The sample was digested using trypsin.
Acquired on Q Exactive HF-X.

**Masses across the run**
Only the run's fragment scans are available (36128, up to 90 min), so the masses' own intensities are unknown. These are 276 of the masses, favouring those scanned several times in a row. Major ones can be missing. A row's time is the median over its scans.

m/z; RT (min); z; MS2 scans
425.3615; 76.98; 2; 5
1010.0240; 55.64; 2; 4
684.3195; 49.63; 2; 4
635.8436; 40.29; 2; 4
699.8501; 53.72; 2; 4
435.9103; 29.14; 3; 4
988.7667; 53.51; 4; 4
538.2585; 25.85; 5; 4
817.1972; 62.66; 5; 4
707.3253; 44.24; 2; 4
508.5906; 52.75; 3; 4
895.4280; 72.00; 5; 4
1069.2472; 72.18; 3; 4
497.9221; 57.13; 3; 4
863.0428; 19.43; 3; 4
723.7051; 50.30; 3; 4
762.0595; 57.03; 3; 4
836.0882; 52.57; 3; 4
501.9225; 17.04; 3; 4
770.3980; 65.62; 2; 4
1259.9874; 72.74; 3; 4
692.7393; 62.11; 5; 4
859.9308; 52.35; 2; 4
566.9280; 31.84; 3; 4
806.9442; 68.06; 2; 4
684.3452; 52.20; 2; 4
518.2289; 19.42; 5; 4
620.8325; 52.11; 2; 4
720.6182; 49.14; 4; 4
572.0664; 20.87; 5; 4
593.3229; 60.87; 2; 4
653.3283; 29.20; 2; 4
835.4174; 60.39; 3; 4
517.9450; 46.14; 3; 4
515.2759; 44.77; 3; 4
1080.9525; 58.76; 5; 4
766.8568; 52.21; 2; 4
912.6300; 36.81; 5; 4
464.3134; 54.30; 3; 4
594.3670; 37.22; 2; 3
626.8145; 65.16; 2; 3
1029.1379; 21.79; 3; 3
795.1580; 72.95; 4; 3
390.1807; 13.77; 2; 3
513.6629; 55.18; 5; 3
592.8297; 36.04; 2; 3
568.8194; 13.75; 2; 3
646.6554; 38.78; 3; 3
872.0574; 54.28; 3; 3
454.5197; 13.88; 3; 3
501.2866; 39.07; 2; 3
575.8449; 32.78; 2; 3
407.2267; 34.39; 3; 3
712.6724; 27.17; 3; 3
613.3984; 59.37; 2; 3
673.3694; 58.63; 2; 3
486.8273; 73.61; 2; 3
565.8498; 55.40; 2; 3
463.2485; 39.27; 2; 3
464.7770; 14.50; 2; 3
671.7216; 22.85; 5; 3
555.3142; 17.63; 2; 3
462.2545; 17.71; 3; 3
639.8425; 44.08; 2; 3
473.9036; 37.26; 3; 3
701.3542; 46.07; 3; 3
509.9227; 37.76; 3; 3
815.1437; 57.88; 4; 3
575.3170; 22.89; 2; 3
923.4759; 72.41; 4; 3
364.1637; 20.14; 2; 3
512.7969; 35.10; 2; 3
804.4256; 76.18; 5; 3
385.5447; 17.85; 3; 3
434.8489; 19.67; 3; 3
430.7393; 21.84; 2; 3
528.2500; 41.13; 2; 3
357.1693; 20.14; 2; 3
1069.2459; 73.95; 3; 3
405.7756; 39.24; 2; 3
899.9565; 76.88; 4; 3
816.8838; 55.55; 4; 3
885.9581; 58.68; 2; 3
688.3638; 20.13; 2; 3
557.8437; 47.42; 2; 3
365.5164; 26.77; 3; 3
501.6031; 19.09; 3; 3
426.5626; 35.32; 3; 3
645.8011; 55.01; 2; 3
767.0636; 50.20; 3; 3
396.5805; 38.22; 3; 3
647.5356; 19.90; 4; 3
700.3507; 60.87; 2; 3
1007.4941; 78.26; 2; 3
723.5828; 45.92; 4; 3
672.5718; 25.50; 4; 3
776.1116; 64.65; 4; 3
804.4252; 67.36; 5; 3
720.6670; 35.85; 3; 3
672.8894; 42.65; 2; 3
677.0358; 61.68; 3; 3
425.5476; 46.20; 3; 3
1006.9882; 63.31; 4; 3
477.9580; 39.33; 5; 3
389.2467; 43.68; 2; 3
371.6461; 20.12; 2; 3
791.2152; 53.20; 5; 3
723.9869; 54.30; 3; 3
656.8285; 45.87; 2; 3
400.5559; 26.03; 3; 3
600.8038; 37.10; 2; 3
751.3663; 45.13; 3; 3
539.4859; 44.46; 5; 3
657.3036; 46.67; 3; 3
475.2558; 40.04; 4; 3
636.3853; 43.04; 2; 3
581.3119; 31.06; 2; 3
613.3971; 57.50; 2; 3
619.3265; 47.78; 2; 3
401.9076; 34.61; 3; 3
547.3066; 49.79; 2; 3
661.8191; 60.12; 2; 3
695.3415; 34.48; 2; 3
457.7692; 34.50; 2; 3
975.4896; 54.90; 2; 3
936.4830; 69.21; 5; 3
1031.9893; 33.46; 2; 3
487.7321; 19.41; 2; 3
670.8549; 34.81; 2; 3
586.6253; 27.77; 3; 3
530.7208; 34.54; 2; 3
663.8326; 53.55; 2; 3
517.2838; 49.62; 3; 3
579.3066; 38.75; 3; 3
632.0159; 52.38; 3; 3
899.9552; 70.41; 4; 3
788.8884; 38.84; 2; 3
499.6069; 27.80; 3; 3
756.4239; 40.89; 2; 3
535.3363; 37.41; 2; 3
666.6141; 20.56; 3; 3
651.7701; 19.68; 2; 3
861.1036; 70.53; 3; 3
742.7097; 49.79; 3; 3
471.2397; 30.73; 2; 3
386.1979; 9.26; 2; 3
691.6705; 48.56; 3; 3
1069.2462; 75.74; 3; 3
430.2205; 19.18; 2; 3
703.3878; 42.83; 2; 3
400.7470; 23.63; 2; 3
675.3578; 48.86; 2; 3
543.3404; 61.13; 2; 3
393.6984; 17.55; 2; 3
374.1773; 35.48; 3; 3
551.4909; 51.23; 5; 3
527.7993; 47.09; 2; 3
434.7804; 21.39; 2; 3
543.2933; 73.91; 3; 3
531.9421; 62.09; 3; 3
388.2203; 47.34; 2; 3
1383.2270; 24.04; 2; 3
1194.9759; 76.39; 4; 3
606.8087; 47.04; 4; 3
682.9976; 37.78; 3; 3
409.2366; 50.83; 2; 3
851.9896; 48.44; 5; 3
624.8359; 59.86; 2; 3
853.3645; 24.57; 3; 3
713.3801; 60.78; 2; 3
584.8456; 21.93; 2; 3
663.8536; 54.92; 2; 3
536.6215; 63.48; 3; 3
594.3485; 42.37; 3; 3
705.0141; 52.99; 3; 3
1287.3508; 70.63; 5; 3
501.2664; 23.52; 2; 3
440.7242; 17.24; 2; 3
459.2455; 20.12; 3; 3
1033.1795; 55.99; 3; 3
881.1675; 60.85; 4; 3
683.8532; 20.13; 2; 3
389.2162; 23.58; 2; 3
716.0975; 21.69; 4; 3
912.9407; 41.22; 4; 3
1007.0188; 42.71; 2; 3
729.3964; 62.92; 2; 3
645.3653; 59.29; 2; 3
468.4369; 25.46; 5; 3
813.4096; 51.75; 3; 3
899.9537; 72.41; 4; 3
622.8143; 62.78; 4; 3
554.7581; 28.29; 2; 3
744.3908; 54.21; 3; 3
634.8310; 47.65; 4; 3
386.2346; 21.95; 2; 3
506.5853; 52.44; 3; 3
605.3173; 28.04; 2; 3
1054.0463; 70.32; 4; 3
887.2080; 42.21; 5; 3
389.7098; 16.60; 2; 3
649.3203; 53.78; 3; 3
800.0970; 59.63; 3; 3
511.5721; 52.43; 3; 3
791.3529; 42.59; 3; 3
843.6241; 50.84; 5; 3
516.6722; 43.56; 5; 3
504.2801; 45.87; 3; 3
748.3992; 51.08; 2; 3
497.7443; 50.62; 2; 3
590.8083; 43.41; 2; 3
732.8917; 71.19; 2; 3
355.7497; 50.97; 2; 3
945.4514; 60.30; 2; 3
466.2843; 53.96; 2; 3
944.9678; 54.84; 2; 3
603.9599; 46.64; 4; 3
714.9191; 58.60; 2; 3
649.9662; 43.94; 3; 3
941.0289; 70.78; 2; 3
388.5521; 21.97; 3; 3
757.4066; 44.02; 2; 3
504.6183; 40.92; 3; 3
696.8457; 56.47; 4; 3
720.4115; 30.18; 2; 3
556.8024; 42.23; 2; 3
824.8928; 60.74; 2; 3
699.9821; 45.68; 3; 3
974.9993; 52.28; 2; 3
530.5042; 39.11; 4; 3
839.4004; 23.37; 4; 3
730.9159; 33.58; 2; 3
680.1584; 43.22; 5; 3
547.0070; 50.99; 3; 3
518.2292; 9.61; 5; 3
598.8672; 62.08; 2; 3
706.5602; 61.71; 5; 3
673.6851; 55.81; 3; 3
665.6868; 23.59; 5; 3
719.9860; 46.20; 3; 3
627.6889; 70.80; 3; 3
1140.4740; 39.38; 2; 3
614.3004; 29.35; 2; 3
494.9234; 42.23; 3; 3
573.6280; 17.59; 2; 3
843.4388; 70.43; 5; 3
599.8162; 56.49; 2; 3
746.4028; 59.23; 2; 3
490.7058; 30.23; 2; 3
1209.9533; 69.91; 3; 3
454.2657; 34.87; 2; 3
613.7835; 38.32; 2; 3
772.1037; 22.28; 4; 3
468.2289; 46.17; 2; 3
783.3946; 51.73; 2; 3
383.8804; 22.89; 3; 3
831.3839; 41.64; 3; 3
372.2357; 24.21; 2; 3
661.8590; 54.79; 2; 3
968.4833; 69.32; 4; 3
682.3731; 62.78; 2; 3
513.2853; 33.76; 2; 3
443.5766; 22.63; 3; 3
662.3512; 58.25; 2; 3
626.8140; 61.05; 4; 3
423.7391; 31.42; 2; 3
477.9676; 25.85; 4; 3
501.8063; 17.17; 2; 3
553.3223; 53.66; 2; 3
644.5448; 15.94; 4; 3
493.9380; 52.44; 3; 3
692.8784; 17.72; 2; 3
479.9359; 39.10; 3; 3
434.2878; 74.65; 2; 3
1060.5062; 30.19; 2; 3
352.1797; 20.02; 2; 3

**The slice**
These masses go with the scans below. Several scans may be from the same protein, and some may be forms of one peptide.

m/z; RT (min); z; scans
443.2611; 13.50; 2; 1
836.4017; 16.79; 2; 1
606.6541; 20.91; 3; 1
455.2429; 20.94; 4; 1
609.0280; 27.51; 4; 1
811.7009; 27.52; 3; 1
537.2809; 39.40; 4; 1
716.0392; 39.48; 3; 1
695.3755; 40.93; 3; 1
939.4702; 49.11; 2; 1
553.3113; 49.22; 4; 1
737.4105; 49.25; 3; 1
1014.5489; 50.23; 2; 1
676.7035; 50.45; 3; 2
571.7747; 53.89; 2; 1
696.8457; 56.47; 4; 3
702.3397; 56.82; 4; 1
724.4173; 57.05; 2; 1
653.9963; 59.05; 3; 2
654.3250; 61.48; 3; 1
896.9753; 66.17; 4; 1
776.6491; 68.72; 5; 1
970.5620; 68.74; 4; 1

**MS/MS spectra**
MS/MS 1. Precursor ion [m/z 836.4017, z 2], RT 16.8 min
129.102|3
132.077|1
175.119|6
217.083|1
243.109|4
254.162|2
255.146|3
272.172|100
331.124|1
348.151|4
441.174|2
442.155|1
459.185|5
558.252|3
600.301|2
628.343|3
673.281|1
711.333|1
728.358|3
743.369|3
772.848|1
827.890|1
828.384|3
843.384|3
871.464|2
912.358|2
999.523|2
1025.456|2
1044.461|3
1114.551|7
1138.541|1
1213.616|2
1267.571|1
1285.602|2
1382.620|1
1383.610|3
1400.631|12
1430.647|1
Best hit: DTNQVDQKDQLDPR, confident, 99%
Assignments:
ion	m/z
y1	175.119
b2	217.083
int. NQ	243.109
y2-H2O	254.162
y2-NH3	255.146
y2	272.172
b3	331.124
b4-H2O	441.174
b4-NH3	442.155
b4	459.185
b5	558.252
y5	628.343
b6	673.281
y12++	728.358
y6	743.369
precursor-NH3++	827.890
y7	871.464
y8	999.523
b9	1044.461
y9	1114.551
y10	1213.616
b11	1285.602
b12-H2O	1382.620
b12-NH3	1383.610
b12	1400.631

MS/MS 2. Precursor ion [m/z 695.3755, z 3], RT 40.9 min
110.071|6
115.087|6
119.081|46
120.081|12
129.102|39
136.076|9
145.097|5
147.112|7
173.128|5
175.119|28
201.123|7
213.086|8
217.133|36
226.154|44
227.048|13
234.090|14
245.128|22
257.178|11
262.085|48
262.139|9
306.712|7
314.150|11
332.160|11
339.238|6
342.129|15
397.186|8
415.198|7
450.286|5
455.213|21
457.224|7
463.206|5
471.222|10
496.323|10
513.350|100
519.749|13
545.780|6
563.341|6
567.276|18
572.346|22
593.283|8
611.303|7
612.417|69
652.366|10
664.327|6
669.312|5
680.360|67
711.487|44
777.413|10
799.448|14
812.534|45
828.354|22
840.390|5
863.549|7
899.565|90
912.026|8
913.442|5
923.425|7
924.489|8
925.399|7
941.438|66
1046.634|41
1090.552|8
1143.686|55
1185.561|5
Best hit: TC[+57.0215]PKPDELPFSTVVPLKR, confident, 99%
Assignments:
ion	m/z
imm(F)	120.081
int. TV-CO	173.128
y1	175.119
int. TV	201.123
int. PD	213.086
int. PF-CO	217.133
int. PK	226.154
a2	234.090
int. PF	245.128
y4++	257.178
b2	262.085
y5++	306.712
int. PFS-H2O	314.150
int. PFS	332.160
int. PLK	339.238
int. PDE	342.129
y8++	450.286
int. PDEL	455.213
b8++	471.222
y4-NH3	496.323
y4	513.350
b9++	519.749
y10-H2O++	563.341
int. PKPDE	567.276
y10++	572.346
b10++	593.283
y5	612.417
int. PKPDEL	680.360
y6	711.487
y14++	799.448
y7	812.534
b7	828.354
y8	899.565
y16++	912.026
a8	913.442
b8-H2O	923.425
b8	941.438
y9	1046.634
y10	1143.686
b10	1185.561

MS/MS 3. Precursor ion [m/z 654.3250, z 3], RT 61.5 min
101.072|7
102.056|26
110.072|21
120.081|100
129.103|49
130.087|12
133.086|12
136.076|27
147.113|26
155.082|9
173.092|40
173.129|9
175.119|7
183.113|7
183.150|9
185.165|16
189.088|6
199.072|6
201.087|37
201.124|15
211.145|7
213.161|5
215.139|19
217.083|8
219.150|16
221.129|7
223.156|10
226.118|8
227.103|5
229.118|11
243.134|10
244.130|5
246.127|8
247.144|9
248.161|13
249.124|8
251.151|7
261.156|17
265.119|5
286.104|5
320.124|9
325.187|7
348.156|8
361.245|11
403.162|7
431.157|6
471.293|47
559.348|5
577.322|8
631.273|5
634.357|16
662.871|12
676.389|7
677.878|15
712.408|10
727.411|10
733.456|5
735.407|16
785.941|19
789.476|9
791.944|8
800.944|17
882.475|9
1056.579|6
Best hit: IEN[+0.9840]GFLSESTFTYPLNK, likely, 75%; or IENGFLSESTFTYPLNK via the M+1 peak, unlikely, 5%
Assignments, taking the likeliest candidate:
ion	m/z
imm(E)	102.056
imm(F)	120.081
y1-H2O	129.103
y1-NH3	130.087
imm(Y)	136.076
y1	147.113
a2	215.139
b2	243.134
y2-NH3	244.130
y2	261.156
int. N[+0.9840]GF	320.124
int. PLN	325.187
y4	471.293
y5	634.357
y6	735.407
y7	882.475

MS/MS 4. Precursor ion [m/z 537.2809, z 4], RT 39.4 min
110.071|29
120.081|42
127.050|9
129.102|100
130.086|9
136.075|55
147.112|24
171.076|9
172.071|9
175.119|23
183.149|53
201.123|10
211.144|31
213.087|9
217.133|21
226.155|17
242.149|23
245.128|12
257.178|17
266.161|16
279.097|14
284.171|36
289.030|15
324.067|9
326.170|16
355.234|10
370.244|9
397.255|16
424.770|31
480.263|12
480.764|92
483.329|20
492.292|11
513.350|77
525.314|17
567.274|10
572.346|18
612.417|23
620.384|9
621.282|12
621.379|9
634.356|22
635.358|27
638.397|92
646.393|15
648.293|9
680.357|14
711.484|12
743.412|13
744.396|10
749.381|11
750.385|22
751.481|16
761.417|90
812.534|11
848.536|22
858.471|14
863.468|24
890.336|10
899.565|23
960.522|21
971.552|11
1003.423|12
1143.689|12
Against scan 2, the neutral mass is about 61.99 Da heavier. Recurring here: that scan's y4, y4++, y5, y6, y7, y8, y10 and y10++. Shifted by that mass: that scan's b2 to 324.067, b7 to 890.336, b8 to 1003.423.
Best hit: TC[+119.0041]PKPDELPFSTVVPLKR, probable, 90%
Assignments:
ion	m/z
imm(F)	120.081
y1	175.119
y4++	257.178
b2	324.067
y4	513.350
y10++	572.346
y5	612.417
y6	711.484
y7	812.534
b7	890.336
y8	899.565
b8	1003.423
y10	1143.689

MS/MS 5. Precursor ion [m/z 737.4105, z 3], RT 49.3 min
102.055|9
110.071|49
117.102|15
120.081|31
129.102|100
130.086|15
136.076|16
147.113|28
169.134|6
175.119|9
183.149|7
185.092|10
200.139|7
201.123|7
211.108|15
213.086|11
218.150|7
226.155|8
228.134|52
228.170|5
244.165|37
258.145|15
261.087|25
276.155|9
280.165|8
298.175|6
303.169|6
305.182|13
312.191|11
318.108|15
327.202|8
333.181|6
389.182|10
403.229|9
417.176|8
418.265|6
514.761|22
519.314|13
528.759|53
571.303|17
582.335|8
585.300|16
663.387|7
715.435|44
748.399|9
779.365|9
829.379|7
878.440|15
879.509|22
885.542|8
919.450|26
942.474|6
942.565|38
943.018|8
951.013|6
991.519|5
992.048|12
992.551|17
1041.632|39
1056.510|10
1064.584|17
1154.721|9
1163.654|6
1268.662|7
Best hit: VQVKDSFDHLVGGIPVTLSAK, confident, 99%
Assignments:
ion	m/z
imm(H)	110.071
imm(F)	120.081
y1-H2O	129.102
y1-NH3	130.086
y1	147.113
a2	200.139
y2-NH3	201.123
b2-NH3	211.108
y2	218.150
b2	228.134
int. VK	228.170
int. PVT-H2O	280.165
int. PVT	298.175
y3	305.182
b3	327.202
y4	418.265
y5	519.314
b9++	528.759
b10++	585.300
y7	715.435
b14++	748.399
y9	885.542
b8	919.450
y10	942.565
y19++	992.048
y19++ iso1	992.551
y11	1041.632
b9	1056.510
y12	1154.721
b11	1268.662

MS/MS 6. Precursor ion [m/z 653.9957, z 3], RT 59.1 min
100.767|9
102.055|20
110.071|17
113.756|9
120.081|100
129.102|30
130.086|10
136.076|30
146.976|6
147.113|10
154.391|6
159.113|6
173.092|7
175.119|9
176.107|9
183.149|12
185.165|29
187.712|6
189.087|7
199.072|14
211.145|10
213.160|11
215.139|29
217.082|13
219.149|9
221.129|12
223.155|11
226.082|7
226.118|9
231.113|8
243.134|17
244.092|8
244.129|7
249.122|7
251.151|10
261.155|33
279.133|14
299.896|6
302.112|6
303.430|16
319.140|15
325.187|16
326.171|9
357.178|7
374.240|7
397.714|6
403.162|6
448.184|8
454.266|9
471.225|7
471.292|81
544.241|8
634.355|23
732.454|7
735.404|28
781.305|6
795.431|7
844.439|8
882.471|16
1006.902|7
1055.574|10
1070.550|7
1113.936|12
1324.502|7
Best hit: IENGFLSESTFTYPLNK, confident, 99%
Assignments:
ion	m/z
imm(E)	102.055
imm(F)	120.081
y1-H2O	129.102
y1-NH3	130.086
imm(Y)	136.076
y1	147.113
int. PL-CO	183.149
int. ST	189.087
int. SE-H2O	199.072
int. PL	211.145
a2	215.139
int. SE	217.082
int. TF-CO	221.129
int. EN-H2O	226.082
int. TF-H2O	231.113
b2	243.134
int. EN	244.092
y2-NH3	244.129
int. TF	249.122
y2	261.155
int. NGF	319.140
int. PLN	325.187
b3	357.178
y3	374.240
int. ENGF	448.184
y4-NH3	454.266
y4	471.292
b5-NH3	544.241
y5	634.355
y6	735.404
y7	882.471
y9	1070.550

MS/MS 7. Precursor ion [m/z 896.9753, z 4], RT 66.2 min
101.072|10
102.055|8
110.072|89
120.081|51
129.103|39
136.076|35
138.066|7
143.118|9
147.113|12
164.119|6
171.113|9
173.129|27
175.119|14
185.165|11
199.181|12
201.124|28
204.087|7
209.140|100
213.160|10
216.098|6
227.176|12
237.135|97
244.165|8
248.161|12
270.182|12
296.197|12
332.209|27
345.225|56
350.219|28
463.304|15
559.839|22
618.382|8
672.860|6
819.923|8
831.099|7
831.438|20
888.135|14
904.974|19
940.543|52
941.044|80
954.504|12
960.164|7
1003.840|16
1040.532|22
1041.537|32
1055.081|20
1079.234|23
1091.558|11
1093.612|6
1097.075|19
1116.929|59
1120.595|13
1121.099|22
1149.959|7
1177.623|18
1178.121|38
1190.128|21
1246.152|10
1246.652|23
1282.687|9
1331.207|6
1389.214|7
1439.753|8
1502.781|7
Best hit: HVIIIMTDGLHNMGGDPVTVIHDIRYLLDIGR via the M+1 peak, probable, 85%
Assignments:
ion	m/z
imm(H)	110.072
imm(Y)	136.076
int. GL-CO	143.118
int. GL	171.113
int. VT-CO	173.129
y1	175.119
int. VI-CO	185.165
int. II-CO	199.181
int. VT	201.124
a2	209.140
int. VI	213.160
int. II	227.176
b2	237.135
b3-H2O	332.209
y3	345.225
b3	350.219
b4	463.304
y9++	559.839
b12++	672.860
y22+++	831.099
y22+++ iso1	831.438
y16++	940.543
y16++ iso1	941.044
y19++	1055.081
b10	1093.612
y20++	1120.595
y20++ iso1	1121.099
y21++	1177.623
y21++ iso1	1178.121
y22++	1246.152
y22++ iso1	1246.652
y24++	1331.207

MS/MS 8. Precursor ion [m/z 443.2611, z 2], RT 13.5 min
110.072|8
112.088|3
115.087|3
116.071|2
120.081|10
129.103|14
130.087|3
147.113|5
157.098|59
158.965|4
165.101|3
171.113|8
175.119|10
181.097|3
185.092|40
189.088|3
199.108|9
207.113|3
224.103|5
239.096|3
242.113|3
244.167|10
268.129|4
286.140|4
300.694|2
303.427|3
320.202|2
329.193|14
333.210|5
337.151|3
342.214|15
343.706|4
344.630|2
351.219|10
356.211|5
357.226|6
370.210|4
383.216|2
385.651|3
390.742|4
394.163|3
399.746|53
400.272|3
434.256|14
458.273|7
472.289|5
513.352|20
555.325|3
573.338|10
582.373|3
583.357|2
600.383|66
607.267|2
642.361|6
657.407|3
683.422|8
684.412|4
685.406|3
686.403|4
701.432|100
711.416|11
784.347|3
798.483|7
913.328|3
Best hit: SPTSLRPK, confident, 99%
Assignments:
ion	m/z
imm(R-NH3)	112.088
y1-H2O	129.103
y1-NH3	130.087
y1	147.113
a2	157.098
int. PT-CO	171.113
int. PT-H2O	181.097
b2	185.092
int. TS	189.088
int. PT	199.108
y2	244.167
b3-H2O	268.129
b3	286.140
y5++	300.694
y6-H2O++	342.214
y6++	351.219
int. SLR	357.226
b7++	370.210
y7-H2O++	390.742
y7++	399.746
y3	400.272
precursor-H2O++	434.256
int. TSLR	458.273
y4	513.352
int. PTSLR	555.325
y5-H2O	582.373
y5-NH3	583.357
y5	600.383
b6	642.361
y6-H2O	683.422
y6-NH3	684.412
y6	701.432
y7	798.483

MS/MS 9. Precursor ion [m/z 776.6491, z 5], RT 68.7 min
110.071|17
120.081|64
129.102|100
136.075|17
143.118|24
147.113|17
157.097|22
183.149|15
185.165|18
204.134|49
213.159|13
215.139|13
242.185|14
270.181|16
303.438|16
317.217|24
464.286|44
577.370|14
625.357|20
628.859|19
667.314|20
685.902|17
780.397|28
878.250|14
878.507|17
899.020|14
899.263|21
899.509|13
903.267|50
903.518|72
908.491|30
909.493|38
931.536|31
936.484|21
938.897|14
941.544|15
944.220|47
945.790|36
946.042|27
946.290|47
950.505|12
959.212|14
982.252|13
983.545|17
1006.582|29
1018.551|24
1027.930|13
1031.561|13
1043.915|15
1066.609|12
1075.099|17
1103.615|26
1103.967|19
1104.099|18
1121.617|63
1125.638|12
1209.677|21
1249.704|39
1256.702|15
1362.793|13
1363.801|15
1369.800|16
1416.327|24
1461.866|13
Best hit: VGITSINNHIPLSFNRPFLIAIVLKDTQSIIFLGK, probable, 90%
Assignments:
ion	m/z
imm(H)	110.071
imm(F)	120.081
a2	129.102
y1	147.113
b2	157.097
int. IV-CO	185.165
y2	204.134
int. IV	213.159
int. IT	215.139
a3	242.185
b3	270.181
y3	317.217
y4	464.286
y5	577.370
y11++	625.357
a9	908.491
b9	936.484
y25+++	944.220
y9	1006.582
b10-H2O	1031.561
y29+++	1103.615
y10	1121.617
b22++	1209.677
y11	1249.704
y12	1362.793
y12 iso1	1363.801
y13	1461.866

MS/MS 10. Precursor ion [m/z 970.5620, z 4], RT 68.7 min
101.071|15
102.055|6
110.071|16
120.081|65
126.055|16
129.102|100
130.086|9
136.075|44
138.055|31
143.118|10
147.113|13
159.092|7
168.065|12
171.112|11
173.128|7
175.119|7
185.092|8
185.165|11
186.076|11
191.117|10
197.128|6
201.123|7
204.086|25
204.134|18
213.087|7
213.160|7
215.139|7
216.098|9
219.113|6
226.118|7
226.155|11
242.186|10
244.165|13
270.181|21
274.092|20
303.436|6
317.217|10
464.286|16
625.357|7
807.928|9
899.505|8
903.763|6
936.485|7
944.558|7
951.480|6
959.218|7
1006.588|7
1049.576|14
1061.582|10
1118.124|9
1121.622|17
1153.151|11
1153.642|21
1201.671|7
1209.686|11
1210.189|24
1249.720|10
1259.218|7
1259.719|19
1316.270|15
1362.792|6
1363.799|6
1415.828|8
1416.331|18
Same neutral mass as scan 9, in a different charge state and at about the same time. The peaks in common include that scan's y2, y3, y4, y9, y10, y11, y11++ and y12.
Best hit: VGITSINNHIPLSFNRPFLIAIVLKDTQSIIFLGK, probable, 90%
Assignments:
ion	m/z
imm(Q)	101.071
imm(H)	110.071
imm(F)	120.081
a2	129.102
y1-NH3	130.086
int. GI-CO	143.118
y1	147.113
int. GI	171.112
int. SI-CO	173.128
int. IV-CO	185.165
int. IT-H2O	197.128
int. SI	201.123
y2	204.134
int. IV	213.160
int. IT	215.139
int. QS	216.098
a3	242.186
b3	270.181
y3	317.217
y4	464.286
y11++	625.357
b9	936.485
y9	1006.588
b10	1049.576
y10	1121.622
b21++	1153.151
b22++	1209.686
b22++ iso1	1210.189
y11	1249.720
b23++	1259.218
b12	1259.719
y12	1362.792
y12 iso1	1363.799
y25++	1415.828
y25++ iso1	1416.331

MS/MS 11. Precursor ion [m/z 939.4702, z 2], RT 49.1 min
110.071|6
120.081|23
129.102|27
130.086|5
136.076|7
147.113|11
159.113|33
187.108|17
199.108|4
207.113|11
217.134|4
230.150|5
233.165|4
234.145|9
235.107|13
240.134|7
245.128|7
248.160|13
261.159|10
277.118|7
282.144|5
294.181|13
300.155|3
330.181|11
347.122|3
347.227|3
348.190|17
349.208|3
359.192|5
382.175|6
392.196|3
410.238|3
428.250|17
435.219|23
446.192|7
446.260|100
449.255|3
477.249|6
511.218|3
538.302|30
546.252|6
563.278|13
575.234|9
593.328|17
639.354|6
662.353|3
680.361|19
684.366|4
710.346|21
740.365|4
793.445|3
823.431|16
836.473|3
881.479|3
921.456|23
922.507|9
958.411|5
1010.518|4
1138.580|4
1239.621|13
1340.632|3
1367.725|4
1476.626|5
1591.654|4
Best hit: AYFEKTQEELTPFFK, confident, 99%
Assignments:
ion	m/z
imm(F)	120.081
y1-H2O	129.102
y1-NH3	130.086
imm(Y)	136.076
y1	147.113
a2	207.113
b2	235.107
y2	294.181
int. EKT	359.192
b3	382.175
int. PFF	392.196
b4	511.218
y4	538.302
y5	639.354
y11++	684.366
b12-H2O++	710.346
b6	740.365
y7	881.479
y8	1010.518
y9	1138.580
y10	1239.621
b11	1340.632
y11	1367.725

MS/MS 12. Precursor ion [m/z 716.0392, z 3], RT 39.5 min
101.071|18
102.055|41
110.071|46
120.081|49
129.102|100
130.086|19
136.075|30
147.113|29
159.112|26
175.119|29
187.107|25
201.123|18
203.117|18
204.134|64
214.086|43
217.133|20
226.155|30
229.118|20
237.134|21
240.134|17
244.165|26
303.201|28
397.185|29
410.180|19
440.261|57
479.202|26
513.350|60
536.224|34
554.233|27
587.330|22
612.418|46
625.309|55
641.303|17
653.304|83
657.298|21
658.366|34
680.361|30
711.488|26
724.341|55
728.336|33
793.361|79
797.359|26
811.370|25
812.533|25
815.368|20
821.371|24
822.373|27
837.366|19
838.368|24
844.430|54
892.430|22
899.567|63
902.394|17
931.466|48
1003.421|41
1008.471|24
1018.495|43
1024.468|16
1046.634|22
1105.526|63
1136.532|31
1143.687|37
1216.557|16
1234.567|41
Best hit: TC[+119.0041]PKPDELPFSTVVPLKR, unlikely, 35%
Assignments:
ion	m/z
imm(E)	102.055
imm(F)	120.081
y1	175.119
y4	513.350
y5	612.418
y6	711.488
y7	812.533
y8	899.567
b8	1003.421
y9	1046.634
y10	1143.687

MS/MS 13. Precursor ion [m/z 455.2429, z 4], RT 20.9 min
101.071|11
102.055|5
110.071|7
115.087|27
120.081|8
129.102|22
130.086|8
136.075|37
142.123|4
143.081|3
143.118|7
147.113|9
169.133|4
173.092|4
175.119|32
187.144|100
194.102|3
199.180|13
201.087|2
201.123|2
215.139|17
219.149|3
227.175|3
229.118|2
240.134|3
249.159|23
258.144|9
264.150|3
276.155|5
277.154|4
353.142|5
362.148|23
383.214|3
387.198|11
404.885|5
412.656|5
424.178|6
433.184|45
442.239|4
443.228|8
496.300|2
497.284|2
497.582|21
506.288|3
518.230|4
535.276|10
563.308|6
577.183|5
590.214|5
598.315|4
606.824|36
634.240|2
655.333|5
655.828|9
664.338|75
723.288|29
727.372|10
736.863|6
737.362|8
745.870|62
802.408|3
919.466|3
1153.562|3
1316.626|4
Best hit: TLIYN[+0.9840]SNKRPSGVPDR, confident, 99%
Assignments:
ion	m/z
imm(Y)	136.075
y1	175.119
a2	187.144
y3++	194.102
int. LI-CO	199.180
b2	215.139
int. LI	227.175
int. IY-CO	249.159
int. IY	277.154
y3	387.198
y11+++	404.885
y8++	442.239
y12+++	443.228
int. NKRP	496.300
y9-H2O++	497.284
y13+++	497.582
y9++	506.288
y14+++	535.276
y10++	563.308
y11-NH3++	598.315
y11++	606.824
y12-H2O++	655.333
y12-NH3++	655.828
y12++	664.338
y7	727.372
y13-H2O++	736.863
y13-NH3++	737.362
y13++	745.870
y14++	802.408

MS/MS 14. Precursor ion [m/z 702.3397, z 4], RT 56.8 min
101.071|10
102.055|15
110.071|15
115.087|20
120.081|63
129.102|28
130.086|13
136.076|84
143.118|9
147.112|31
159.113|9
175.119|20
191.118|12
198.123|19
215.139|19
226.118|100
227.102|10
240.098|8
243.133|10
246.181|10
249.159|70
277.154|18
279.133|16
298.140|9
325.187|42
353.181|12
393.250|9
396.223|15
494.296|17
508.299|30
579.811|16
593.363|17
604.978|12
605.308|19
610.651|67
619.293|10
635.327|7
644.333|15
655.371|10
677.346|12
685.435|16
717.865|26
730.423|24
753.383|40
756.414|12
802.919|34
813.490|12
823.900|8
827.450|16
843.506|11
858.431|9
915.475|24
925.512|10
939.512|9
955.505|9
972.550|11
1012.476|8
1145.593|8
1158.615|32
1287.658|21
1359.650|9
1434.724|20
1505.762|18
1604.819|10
Best hit: LEGEDQFLEVAEAPEATQATFPVHR, carrying a sodium ion in place of a proton (+21.982 Da) at an undetermined site, possible, 40%
Assignments:
ion	m/z
imm(Q)	101.071
imm(E)	102.055
imm(H)	110.071
imm(F)	120.081
y1	175.119
a2	215.139
b2	243.133
y4	508.299
y5	655.371
y12++	677.346
y6	756.414
y15++	823.900
y7	827.450
y8	955.505

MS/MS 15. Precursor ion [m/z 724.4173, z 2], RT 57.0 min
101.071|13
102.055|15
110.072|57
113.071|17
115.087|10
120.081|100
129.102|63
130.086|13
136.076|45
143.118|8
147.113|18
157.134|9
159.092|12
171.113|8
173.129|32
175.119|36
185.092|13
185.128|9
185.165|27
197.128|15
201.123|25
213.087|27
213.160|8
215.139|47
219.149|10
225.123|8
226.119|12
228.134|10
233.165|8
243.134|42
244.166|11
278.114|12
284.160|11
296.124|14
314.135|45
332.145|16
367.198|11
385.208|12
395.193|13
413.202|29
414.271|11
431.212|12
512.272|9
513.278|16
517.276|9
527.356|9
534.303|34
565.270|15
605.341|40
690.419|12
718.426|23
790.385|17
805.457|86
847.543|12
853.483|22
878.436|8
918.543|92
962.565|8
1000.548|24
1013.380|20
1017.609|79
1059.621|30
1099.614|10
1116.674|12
Best hit: ETTVVLSLAPYVR, probable, 90%
Assignments:
ion	m/z
a1	102.055
imm(Y)	136.076
int. LA-CO	157.134
int. TV-CO	173.129
y1	175.119
int. LA	185.128
int. VL-CO	185.165
int. TV	201.123
b2-H2O	213.087
int. VL	213.160
b3-H2O	314.135
b3	332.145
b4-H2O	413.202
b4	431.212
b5-H2O	512.272
y4-NH3	517.276
y4	534.303
y5	605.341
y6	718.426
y7	805.457
y8	918.543
y9	1017.609
y10	1116.674

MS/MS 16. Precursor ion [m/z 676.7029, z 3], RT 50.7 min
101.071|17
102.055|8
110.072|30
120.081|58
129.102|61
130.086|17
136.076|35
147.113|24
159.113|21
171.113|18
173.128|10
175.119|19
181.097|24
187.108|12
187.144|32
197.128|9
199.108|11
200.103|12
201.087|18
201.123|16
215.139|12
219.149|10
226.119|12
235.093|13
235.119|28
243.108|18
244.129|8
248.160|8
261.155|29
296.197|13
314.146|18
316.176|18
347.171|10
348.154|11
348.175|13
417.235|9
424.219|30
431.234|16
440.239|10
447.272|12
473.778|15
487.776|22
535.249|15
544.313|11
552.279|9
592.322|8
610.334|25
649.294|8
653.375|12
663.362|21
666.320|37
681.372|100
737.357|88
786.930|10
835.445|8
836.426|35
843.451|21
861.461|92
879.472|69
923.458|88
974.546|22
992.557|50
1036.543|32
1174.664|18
Best hit: HPVLYAPTILSVANQYNK, confident, 99%
Assignments:
ion	m/z
imm(Q)	101.071
imm(H)	110.072
y1-H2O	129.102
y1-NH3	130.086
imm(Y)	136.076
y1	147.113
int. SV-CO	159.113
int. VA	171.113
int. LS-CO	173.128
int. PT-H2O	181.097
int. SV	187.108
int. TI-CO	187.144
int. PV	197.128
int. PT	199.108
int. LS	201.123
int. TI	215.139
b2	235.119
int. NQ	243.108
y2-NH3	244.129
y2	261.155
int. ANQ	314.146
b3-H2O	316.176
y3	424.219
b8-H2O++	431.234
b8++	440.239
b4	447.272
b9-H2O++	487.776
y4-NH3	535.249
b10-H2O++	544.313
y4	552.279
b5-H2O	592.322
b5	610.334
y5-NH3	649.294
a6	653.375
b6-H2O	663.362
y5	666.320
b6	681.372
y6	737.357
y7	836.426
b8-H2O	861.461
b8	879.472
y8	923.458
b9-H2O	974.546
b9	992.557
y9	1036.543
b11-H2O	1174.664

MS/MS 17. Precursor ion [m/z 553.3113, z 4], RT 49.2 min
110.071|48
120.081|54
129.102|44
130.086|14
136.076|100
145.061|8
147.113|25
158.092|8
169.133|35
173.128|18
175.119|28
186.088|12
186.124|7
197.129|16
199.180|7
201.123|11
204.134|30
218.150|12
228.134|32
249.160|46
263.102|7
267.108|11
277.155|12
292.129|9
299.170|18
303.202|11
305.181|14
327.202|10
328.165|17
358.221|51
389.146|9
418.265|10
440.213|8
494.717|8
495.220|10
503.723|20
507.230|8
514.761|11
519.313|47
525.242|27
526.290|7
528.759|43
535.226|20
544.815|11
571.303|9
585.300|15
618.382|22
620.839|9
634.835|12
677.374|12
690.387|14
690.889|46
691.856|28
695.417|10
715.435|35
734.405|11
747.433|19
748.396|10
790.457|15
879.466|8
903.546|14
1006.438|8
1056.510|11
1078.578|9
Same neutral mass as scan 5, in a different charge state and at about the same time. The peaks in common include that scan's b10++, b14++, y1, y2, y3, y4, y5 and y7.
Best hit: VQVKDSFDHLVGGIPVTLSAK, confident, 99%
Assignments:
ion	m/z
imm(H)	110.071
imm(F)	120.081
y1-H2O	129.102
y1-NH3	130.086
y1	147.113
int. PV-CO	169.133
int. PV	197.129
y2-NH3	201.123
y2	218.150
b2	228.134
int. FD	263.102
b5-NH3++	277.155
y3	305.181
b3	327.202
y7++	358.221
y4	418.265
y5	519.313
b9++	528.759
b10++	585.300
y6	618.382
b11++	634.835
b13++	691.856
y7	715.435
b14++	748.396
b9	1056.510

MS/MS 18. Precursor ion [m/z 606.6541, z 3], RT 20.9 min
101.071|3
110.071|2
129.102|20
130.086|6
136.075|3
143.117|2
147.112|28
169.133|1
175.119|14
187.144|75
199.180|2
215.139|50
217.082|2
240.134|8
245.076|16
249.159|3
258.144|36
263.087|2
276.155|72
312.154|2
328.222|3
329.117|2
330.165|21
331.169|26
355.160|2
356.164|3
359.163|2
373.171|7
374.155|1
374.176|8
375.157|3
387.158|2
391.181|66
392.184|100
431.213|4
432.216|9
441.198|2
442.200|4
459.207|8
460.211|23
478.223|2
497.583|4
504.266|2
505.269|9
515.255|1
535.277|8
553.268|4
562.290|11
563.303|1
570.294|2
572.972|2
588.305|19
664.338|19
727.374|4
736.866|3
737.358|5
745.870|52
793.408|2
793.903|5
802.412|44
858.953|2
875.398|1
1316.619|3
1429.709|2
Same neutral mass as scan 13, at another charge and at about the same time. Recurring here: scan 13's b2, y1, y7, y12++, y13++, y13+++, y14++ and y14+++.
Best hit: TLIYN[+0.9840]SNKRPSGVPDR, likely, 70%; or TLIYNSN[+0.9840]KRPSGVPDR, unlikely, 15%
Assignments, taking the likeliest candidate:
ion	m/z
imm(Y)	136.075
y1	175.119
a2	187.144
b2	215.139
int. VPD	312.154
b3	328.222
int. IYN[+0.9840]	392.184
y13+++	497.583
int. LIYN[+0.9840]	505.269
y14+++	535.277
y15+++	572.972
b5-H2O	588.305
y12++	664.338
y7	727.374
y13-H2O++	736.866
y13-NH3++	737.358
y13++	745.870
y14-H2O++	793.408
y14-NH3++	793.903
y14++	802.412
y15++	858.953

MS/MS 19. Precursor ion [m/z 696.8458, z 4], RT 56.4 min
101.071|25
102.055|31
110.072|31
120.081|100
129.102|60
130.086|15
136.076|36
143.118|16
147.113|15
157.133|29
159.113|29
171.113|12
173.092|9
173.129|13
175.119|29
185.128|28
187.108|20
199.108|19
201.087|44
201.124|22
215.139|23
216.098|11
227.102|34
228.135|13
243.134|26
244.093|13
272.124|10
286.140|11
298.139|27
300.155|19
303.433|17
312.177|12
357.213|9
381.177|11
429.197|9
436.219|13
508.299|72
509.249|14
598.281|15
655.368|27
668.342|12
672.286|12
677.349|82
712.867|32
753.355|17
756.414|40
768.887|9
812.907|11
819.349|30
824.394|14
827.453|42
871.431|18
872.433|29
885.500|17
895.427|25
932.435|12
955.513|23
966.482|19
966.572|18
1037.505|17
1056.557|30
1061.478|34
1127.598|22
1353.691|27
Best hit: LEGEDQFLEVAEAPEATQATFPVHR, confident, 99%
Assignments:
ion	m/z
imm(Q)	101.071
imm(E)	102.055
imm(H)	110.072
imm(F)	120.081
int. VA-CO	143.118
int. VA	171.113
int. AT	173.092
y1	175.119
int. PE-CO	199.108
int. AE	201.087
a2	215.139
int. DQ-CO	216.098
int. PE	227.102
b2	243.134
int. DQ	244.093
int. AEA	272.124
int. EAP	298.139
b3	300.155
y2	312.177
b4	429.197
y4	508.299
int. PEATQA	598.281
y5	655.368
y12-H2O++	668.342
b6	672.286
y12++	677.349
y13++	712.867
y6	756.414
y15++	812.907
b7	819.349
y7	827.453
b8	932.435
y8	955.513
y9	1056.557
b9	1061.478
y10	1127.598
y12	1353.691

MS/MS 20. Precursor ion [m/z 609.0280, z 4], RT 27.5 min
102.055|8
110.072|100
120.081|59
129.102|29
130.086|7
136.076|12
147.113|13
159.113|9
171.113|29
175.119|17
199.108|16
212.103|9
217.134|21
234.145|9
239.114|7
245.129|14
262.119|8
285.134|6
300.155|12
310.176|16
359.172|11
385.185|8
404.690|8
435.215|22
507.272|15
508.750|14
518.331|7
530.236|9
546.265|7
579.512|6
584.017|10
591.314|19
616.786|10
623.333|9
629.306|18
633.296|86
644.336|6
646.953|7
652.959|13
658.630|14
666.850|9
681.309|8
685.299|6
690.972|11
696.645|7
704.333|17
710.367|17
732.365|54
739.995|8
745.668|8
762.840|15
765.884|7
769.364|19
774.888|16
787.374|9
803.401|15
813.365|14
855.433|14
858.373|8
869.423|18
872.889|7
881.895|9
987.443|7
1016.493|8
Best hit: TPFNPNHTYESEFHVSQNER, confident, 99%
Assignments:
ion	m/z
imm(E)	102.055
imm(H)	110.072
imm(F)	120.081
imm(Y)	136.076
a2	171.113
y1	175.119
b2	199.108
int. NP	212.103
int. PF-CO	217.134
int. HT	239.114
int. PF	245.129
int. FN	262.119
int. FH	285.134
int. PFN	359.172
b7++	404.690
y7++	435.215
y8++	508.750
y4	546.265
y10++	616.786
y5	633.296
y16+++	658.630
y11++	681.309
y17+++	696.645
y6	732.365
y18+++	745.668
y12++	762.840
y13++	813.365
y7	869.423
y14-H2O++	872.889
y14++	881.895
y16++	987.443
y8	1016.493

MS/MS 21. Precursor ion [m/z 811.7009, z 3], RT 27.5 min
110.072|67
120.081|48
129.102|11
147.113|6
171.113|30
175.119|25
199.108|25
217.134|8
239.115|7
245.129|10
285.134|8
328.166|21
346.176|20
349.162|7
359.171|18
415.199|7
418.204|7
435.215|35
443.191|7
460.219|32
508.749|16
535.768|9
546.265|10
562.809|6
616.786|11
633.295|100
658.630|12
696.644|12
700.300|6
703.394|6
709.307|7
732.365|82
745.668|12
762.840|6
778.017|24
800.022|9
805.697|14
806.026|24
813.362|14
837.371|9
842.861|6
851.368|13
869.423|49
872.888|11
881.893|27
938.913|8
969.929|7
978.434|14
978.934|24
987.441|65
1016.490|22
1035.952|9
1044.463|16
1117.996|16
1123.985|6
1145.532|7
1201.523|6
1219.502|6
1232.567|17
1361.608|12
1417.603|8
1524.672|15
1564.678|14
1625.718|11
The same neutral mass as scan 20, in a different charge state and at about the same time. Shared peaks include that scan's y8++, y10++, y12++, y13++, y14++, y16++, y17+++ and y18+++.
Best hit: TPFNPNHTYESEFHVSQNER, confident, 99%
Assignments:
ion	m/z
imm(H)	110.072
imm(F)	120.081
a2	171.113
y1	175.119
b2	199.108
int. PF-CO	217.134
int. HT	239.115
int. PF	245.129
int. FH	285.134
b3-H2O	328.166
b3	346.176
int. PNH	349.162
int. PFN	359.171
y3	418.204
y7++	435.215
b4-NH3	443.191
b4	460.219
y8++	508.749
y4	546.265
y10++	616.786
y5	633.295
y17+++	696.644
b12-H2O++	700.300
b12++	709.307
y6	732.365
y18+++	745.668
y12++	762.840
y19+++	778.017
precursor-H2O+++	805.697
precursor-NH3+++	806.026
y13++	813.362
b14-NH3++	842.861
b14++	851.368
y7	869.423
y14-H2O++	872.888
y14++	881.893
y15++	938.913
y16-H2O++	978.434
y16-NH3++	978.934
y16++	987.441
y8	1016.490
y17-NH3++	1035.952
y17++	1044.463
y18++	1117.996
y9	1145.532
b10	1201.523
y10	1232.567
y11	1361.608
b12	1417.603
y12	1524.672
b13	1564.678
y13	1625.718

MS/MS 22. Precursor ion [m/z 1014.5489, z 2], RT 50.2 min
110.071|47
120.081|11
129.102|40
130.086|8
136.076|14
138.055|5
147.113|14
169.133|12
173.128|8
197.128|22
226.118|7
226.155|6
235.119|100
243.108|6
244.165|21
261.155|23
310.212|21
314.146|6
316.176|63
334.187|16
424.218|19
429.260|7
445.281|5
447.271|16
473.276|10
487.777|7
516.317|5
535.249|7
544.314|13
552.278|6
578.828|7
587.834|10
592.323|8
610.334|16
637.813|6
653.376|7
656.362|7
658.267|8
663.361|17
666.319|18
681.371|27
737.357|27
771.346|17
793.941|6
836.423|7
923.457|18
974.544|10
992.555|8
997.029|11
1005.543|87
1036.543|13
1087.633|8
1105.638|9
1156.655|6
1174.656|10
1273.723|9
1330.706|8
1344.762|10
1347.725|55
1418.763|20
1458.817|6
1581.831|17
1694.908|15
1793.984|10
Same neutral mass as scan 16, at another charge and at about the same time. Recurring here: scan 16's y2, y3, y4, y5, y6, y7, y8 and y9.
Best hit: HPVLYAPTILSVANQYNK, confident, 99%
Assignments:
ion	m/z
imm(H)	110.071
y1-H2O	129.102
y1-NH3	130.086
imm(Y)	136.076
y1	147.113
int. PV-CO	169.133
int. PV	197.128
b2	235.119
int. NQ	243.108
y2	261.155
int. PVL	310.212
int. ANQ	314.146
b3-H2O	316.176
b3	334.187
y3	424.218
b4-H2O	429.260
b4	447.271
int. PVLY	473.276
b9-H2O++	487.777
y4-NH3	535.249
b10-H2O++	544.314
y4	552.278
b11-H2O++	587.834
b5-H2O	592.323
b5	610.334
a6	653.376
b6-H2O	663.361
y5	666.319
b6	681.371
y6	737.357
b15-H2O++	793.941
y7	836.423
y8	923.457
b9-H2O	974.544
b9	992.555
precursor-H2O++	1005.543
y9	1036.543
b10-H2O	1087.633
b10	1105.638
b11-H2O	1174.656
b12-H2O	1273.723
y12-NH3	1330.706
b13-H2O	1344.762
y12	1347.725
y13	1418.763
b14-H2O	1458.817
y14	1581.831
y15	1694.908
y16	1793.984

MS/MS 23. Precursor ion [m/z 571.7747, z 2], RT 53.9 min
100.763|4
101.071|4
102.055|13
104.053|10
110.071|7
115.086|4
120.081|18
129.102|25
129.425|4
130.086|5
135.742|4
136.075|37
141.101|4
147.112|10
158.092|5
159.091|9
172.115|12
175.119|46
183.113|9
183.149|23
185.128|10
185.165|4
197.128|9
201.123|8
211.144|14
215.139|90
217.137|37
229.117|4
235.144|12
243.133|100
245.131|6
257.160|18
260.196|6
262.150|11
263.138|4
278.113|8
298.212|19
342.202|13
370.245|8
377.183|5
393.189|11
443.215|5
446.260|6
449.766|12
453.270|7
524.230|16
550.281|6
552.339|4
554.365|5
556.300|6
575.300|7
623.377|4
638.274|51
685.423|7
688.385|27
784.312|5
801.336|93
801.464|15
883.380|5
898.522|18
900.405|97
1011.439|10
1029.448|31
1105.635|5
Best hit: LEVYNMMSR, probable, 90%
Assignments:
ion	m/z
imm(E)	102.055
imm(M)	104.053
imm(Y)	136.075
y1-NH3	158.092
y1	175.119
int. EV-CO	201.123
a2	215.139
int. EV	229.117
int. VY-CO	235.144
b2	243.133
y2	262.150
int. VY	263.138
int. YN	278.113
b3	342.202
int. VYN	377.183
y3	393.189
y4	524.230
y5	638.274
y6-NH3	784.312
y6	801.336
y7-NH3	883.380
y7	900.405
y8-H2O	1011.439
y8	1029.448

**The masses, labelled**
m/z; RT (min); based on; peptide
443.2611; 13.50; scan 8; SPTSLRPK
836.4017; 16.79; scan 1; DTNQVDQKDQLDPR
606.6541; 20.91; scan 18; TLIYN[+0.9840]SNKRPSGVPDR (site uncertain)
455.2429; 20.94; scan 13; TLIYN[+0.9840]SNKRPSGVPDR
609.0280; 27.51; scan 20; TPFNPNHTYESEFHVSQNER
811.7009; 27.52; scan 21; TPFNPNHTYESEFHVSQNER
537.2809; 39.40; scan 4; TC[+119.0041]PKPDELPFSTVVPLKR
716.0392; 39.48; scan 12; TC[+119.0041]PKPDELPFSTVVPLKR (only a guess)
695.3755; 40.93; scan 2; TC[+57.0215]PKPDELPFSTVVPLKR
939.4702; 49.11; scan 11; AYFEKTQEELTPFFK
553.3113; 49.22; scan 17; VQVKDSFDHLVGGIPVTLSAK
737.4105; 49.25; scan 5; VQVKDSFDHLVGGIPVTLSAK
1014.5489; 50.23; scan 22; HPVLYAPTILSVANQYNK
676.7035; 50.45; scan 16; HPVLYAPTILSVANQYNK
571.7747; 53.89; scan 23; LEVYNMMSR
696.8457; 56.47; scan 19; LEGEDQFLEVAEAPEATQATFPVHR
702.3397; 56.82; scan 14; LEGEDQFLEVAEAPEATQATFPVHR + a sodium ion in place of a proton (+21.982 Da) (site open) (only a guess)
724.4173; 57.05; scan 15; ETTVVLSLAPYVR
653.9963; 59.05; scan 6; IENGFLSESTFTYPLNK
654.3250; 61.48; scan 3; IEN[+0.9840]GFLSESTFTYPLNK (uncertain)
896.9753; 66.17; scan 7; HVIIIMTDGLHNMGGDPVTVIHDIRYLLDIGR via the M+1 peak
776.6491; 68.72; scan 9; VGITSINNHIPLSFNRPFLIAIVLKDTQSIIFLGK
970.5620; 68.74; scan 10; VGITSINNHIPLSFNRPFLIAIVLKDTQSIIFLGK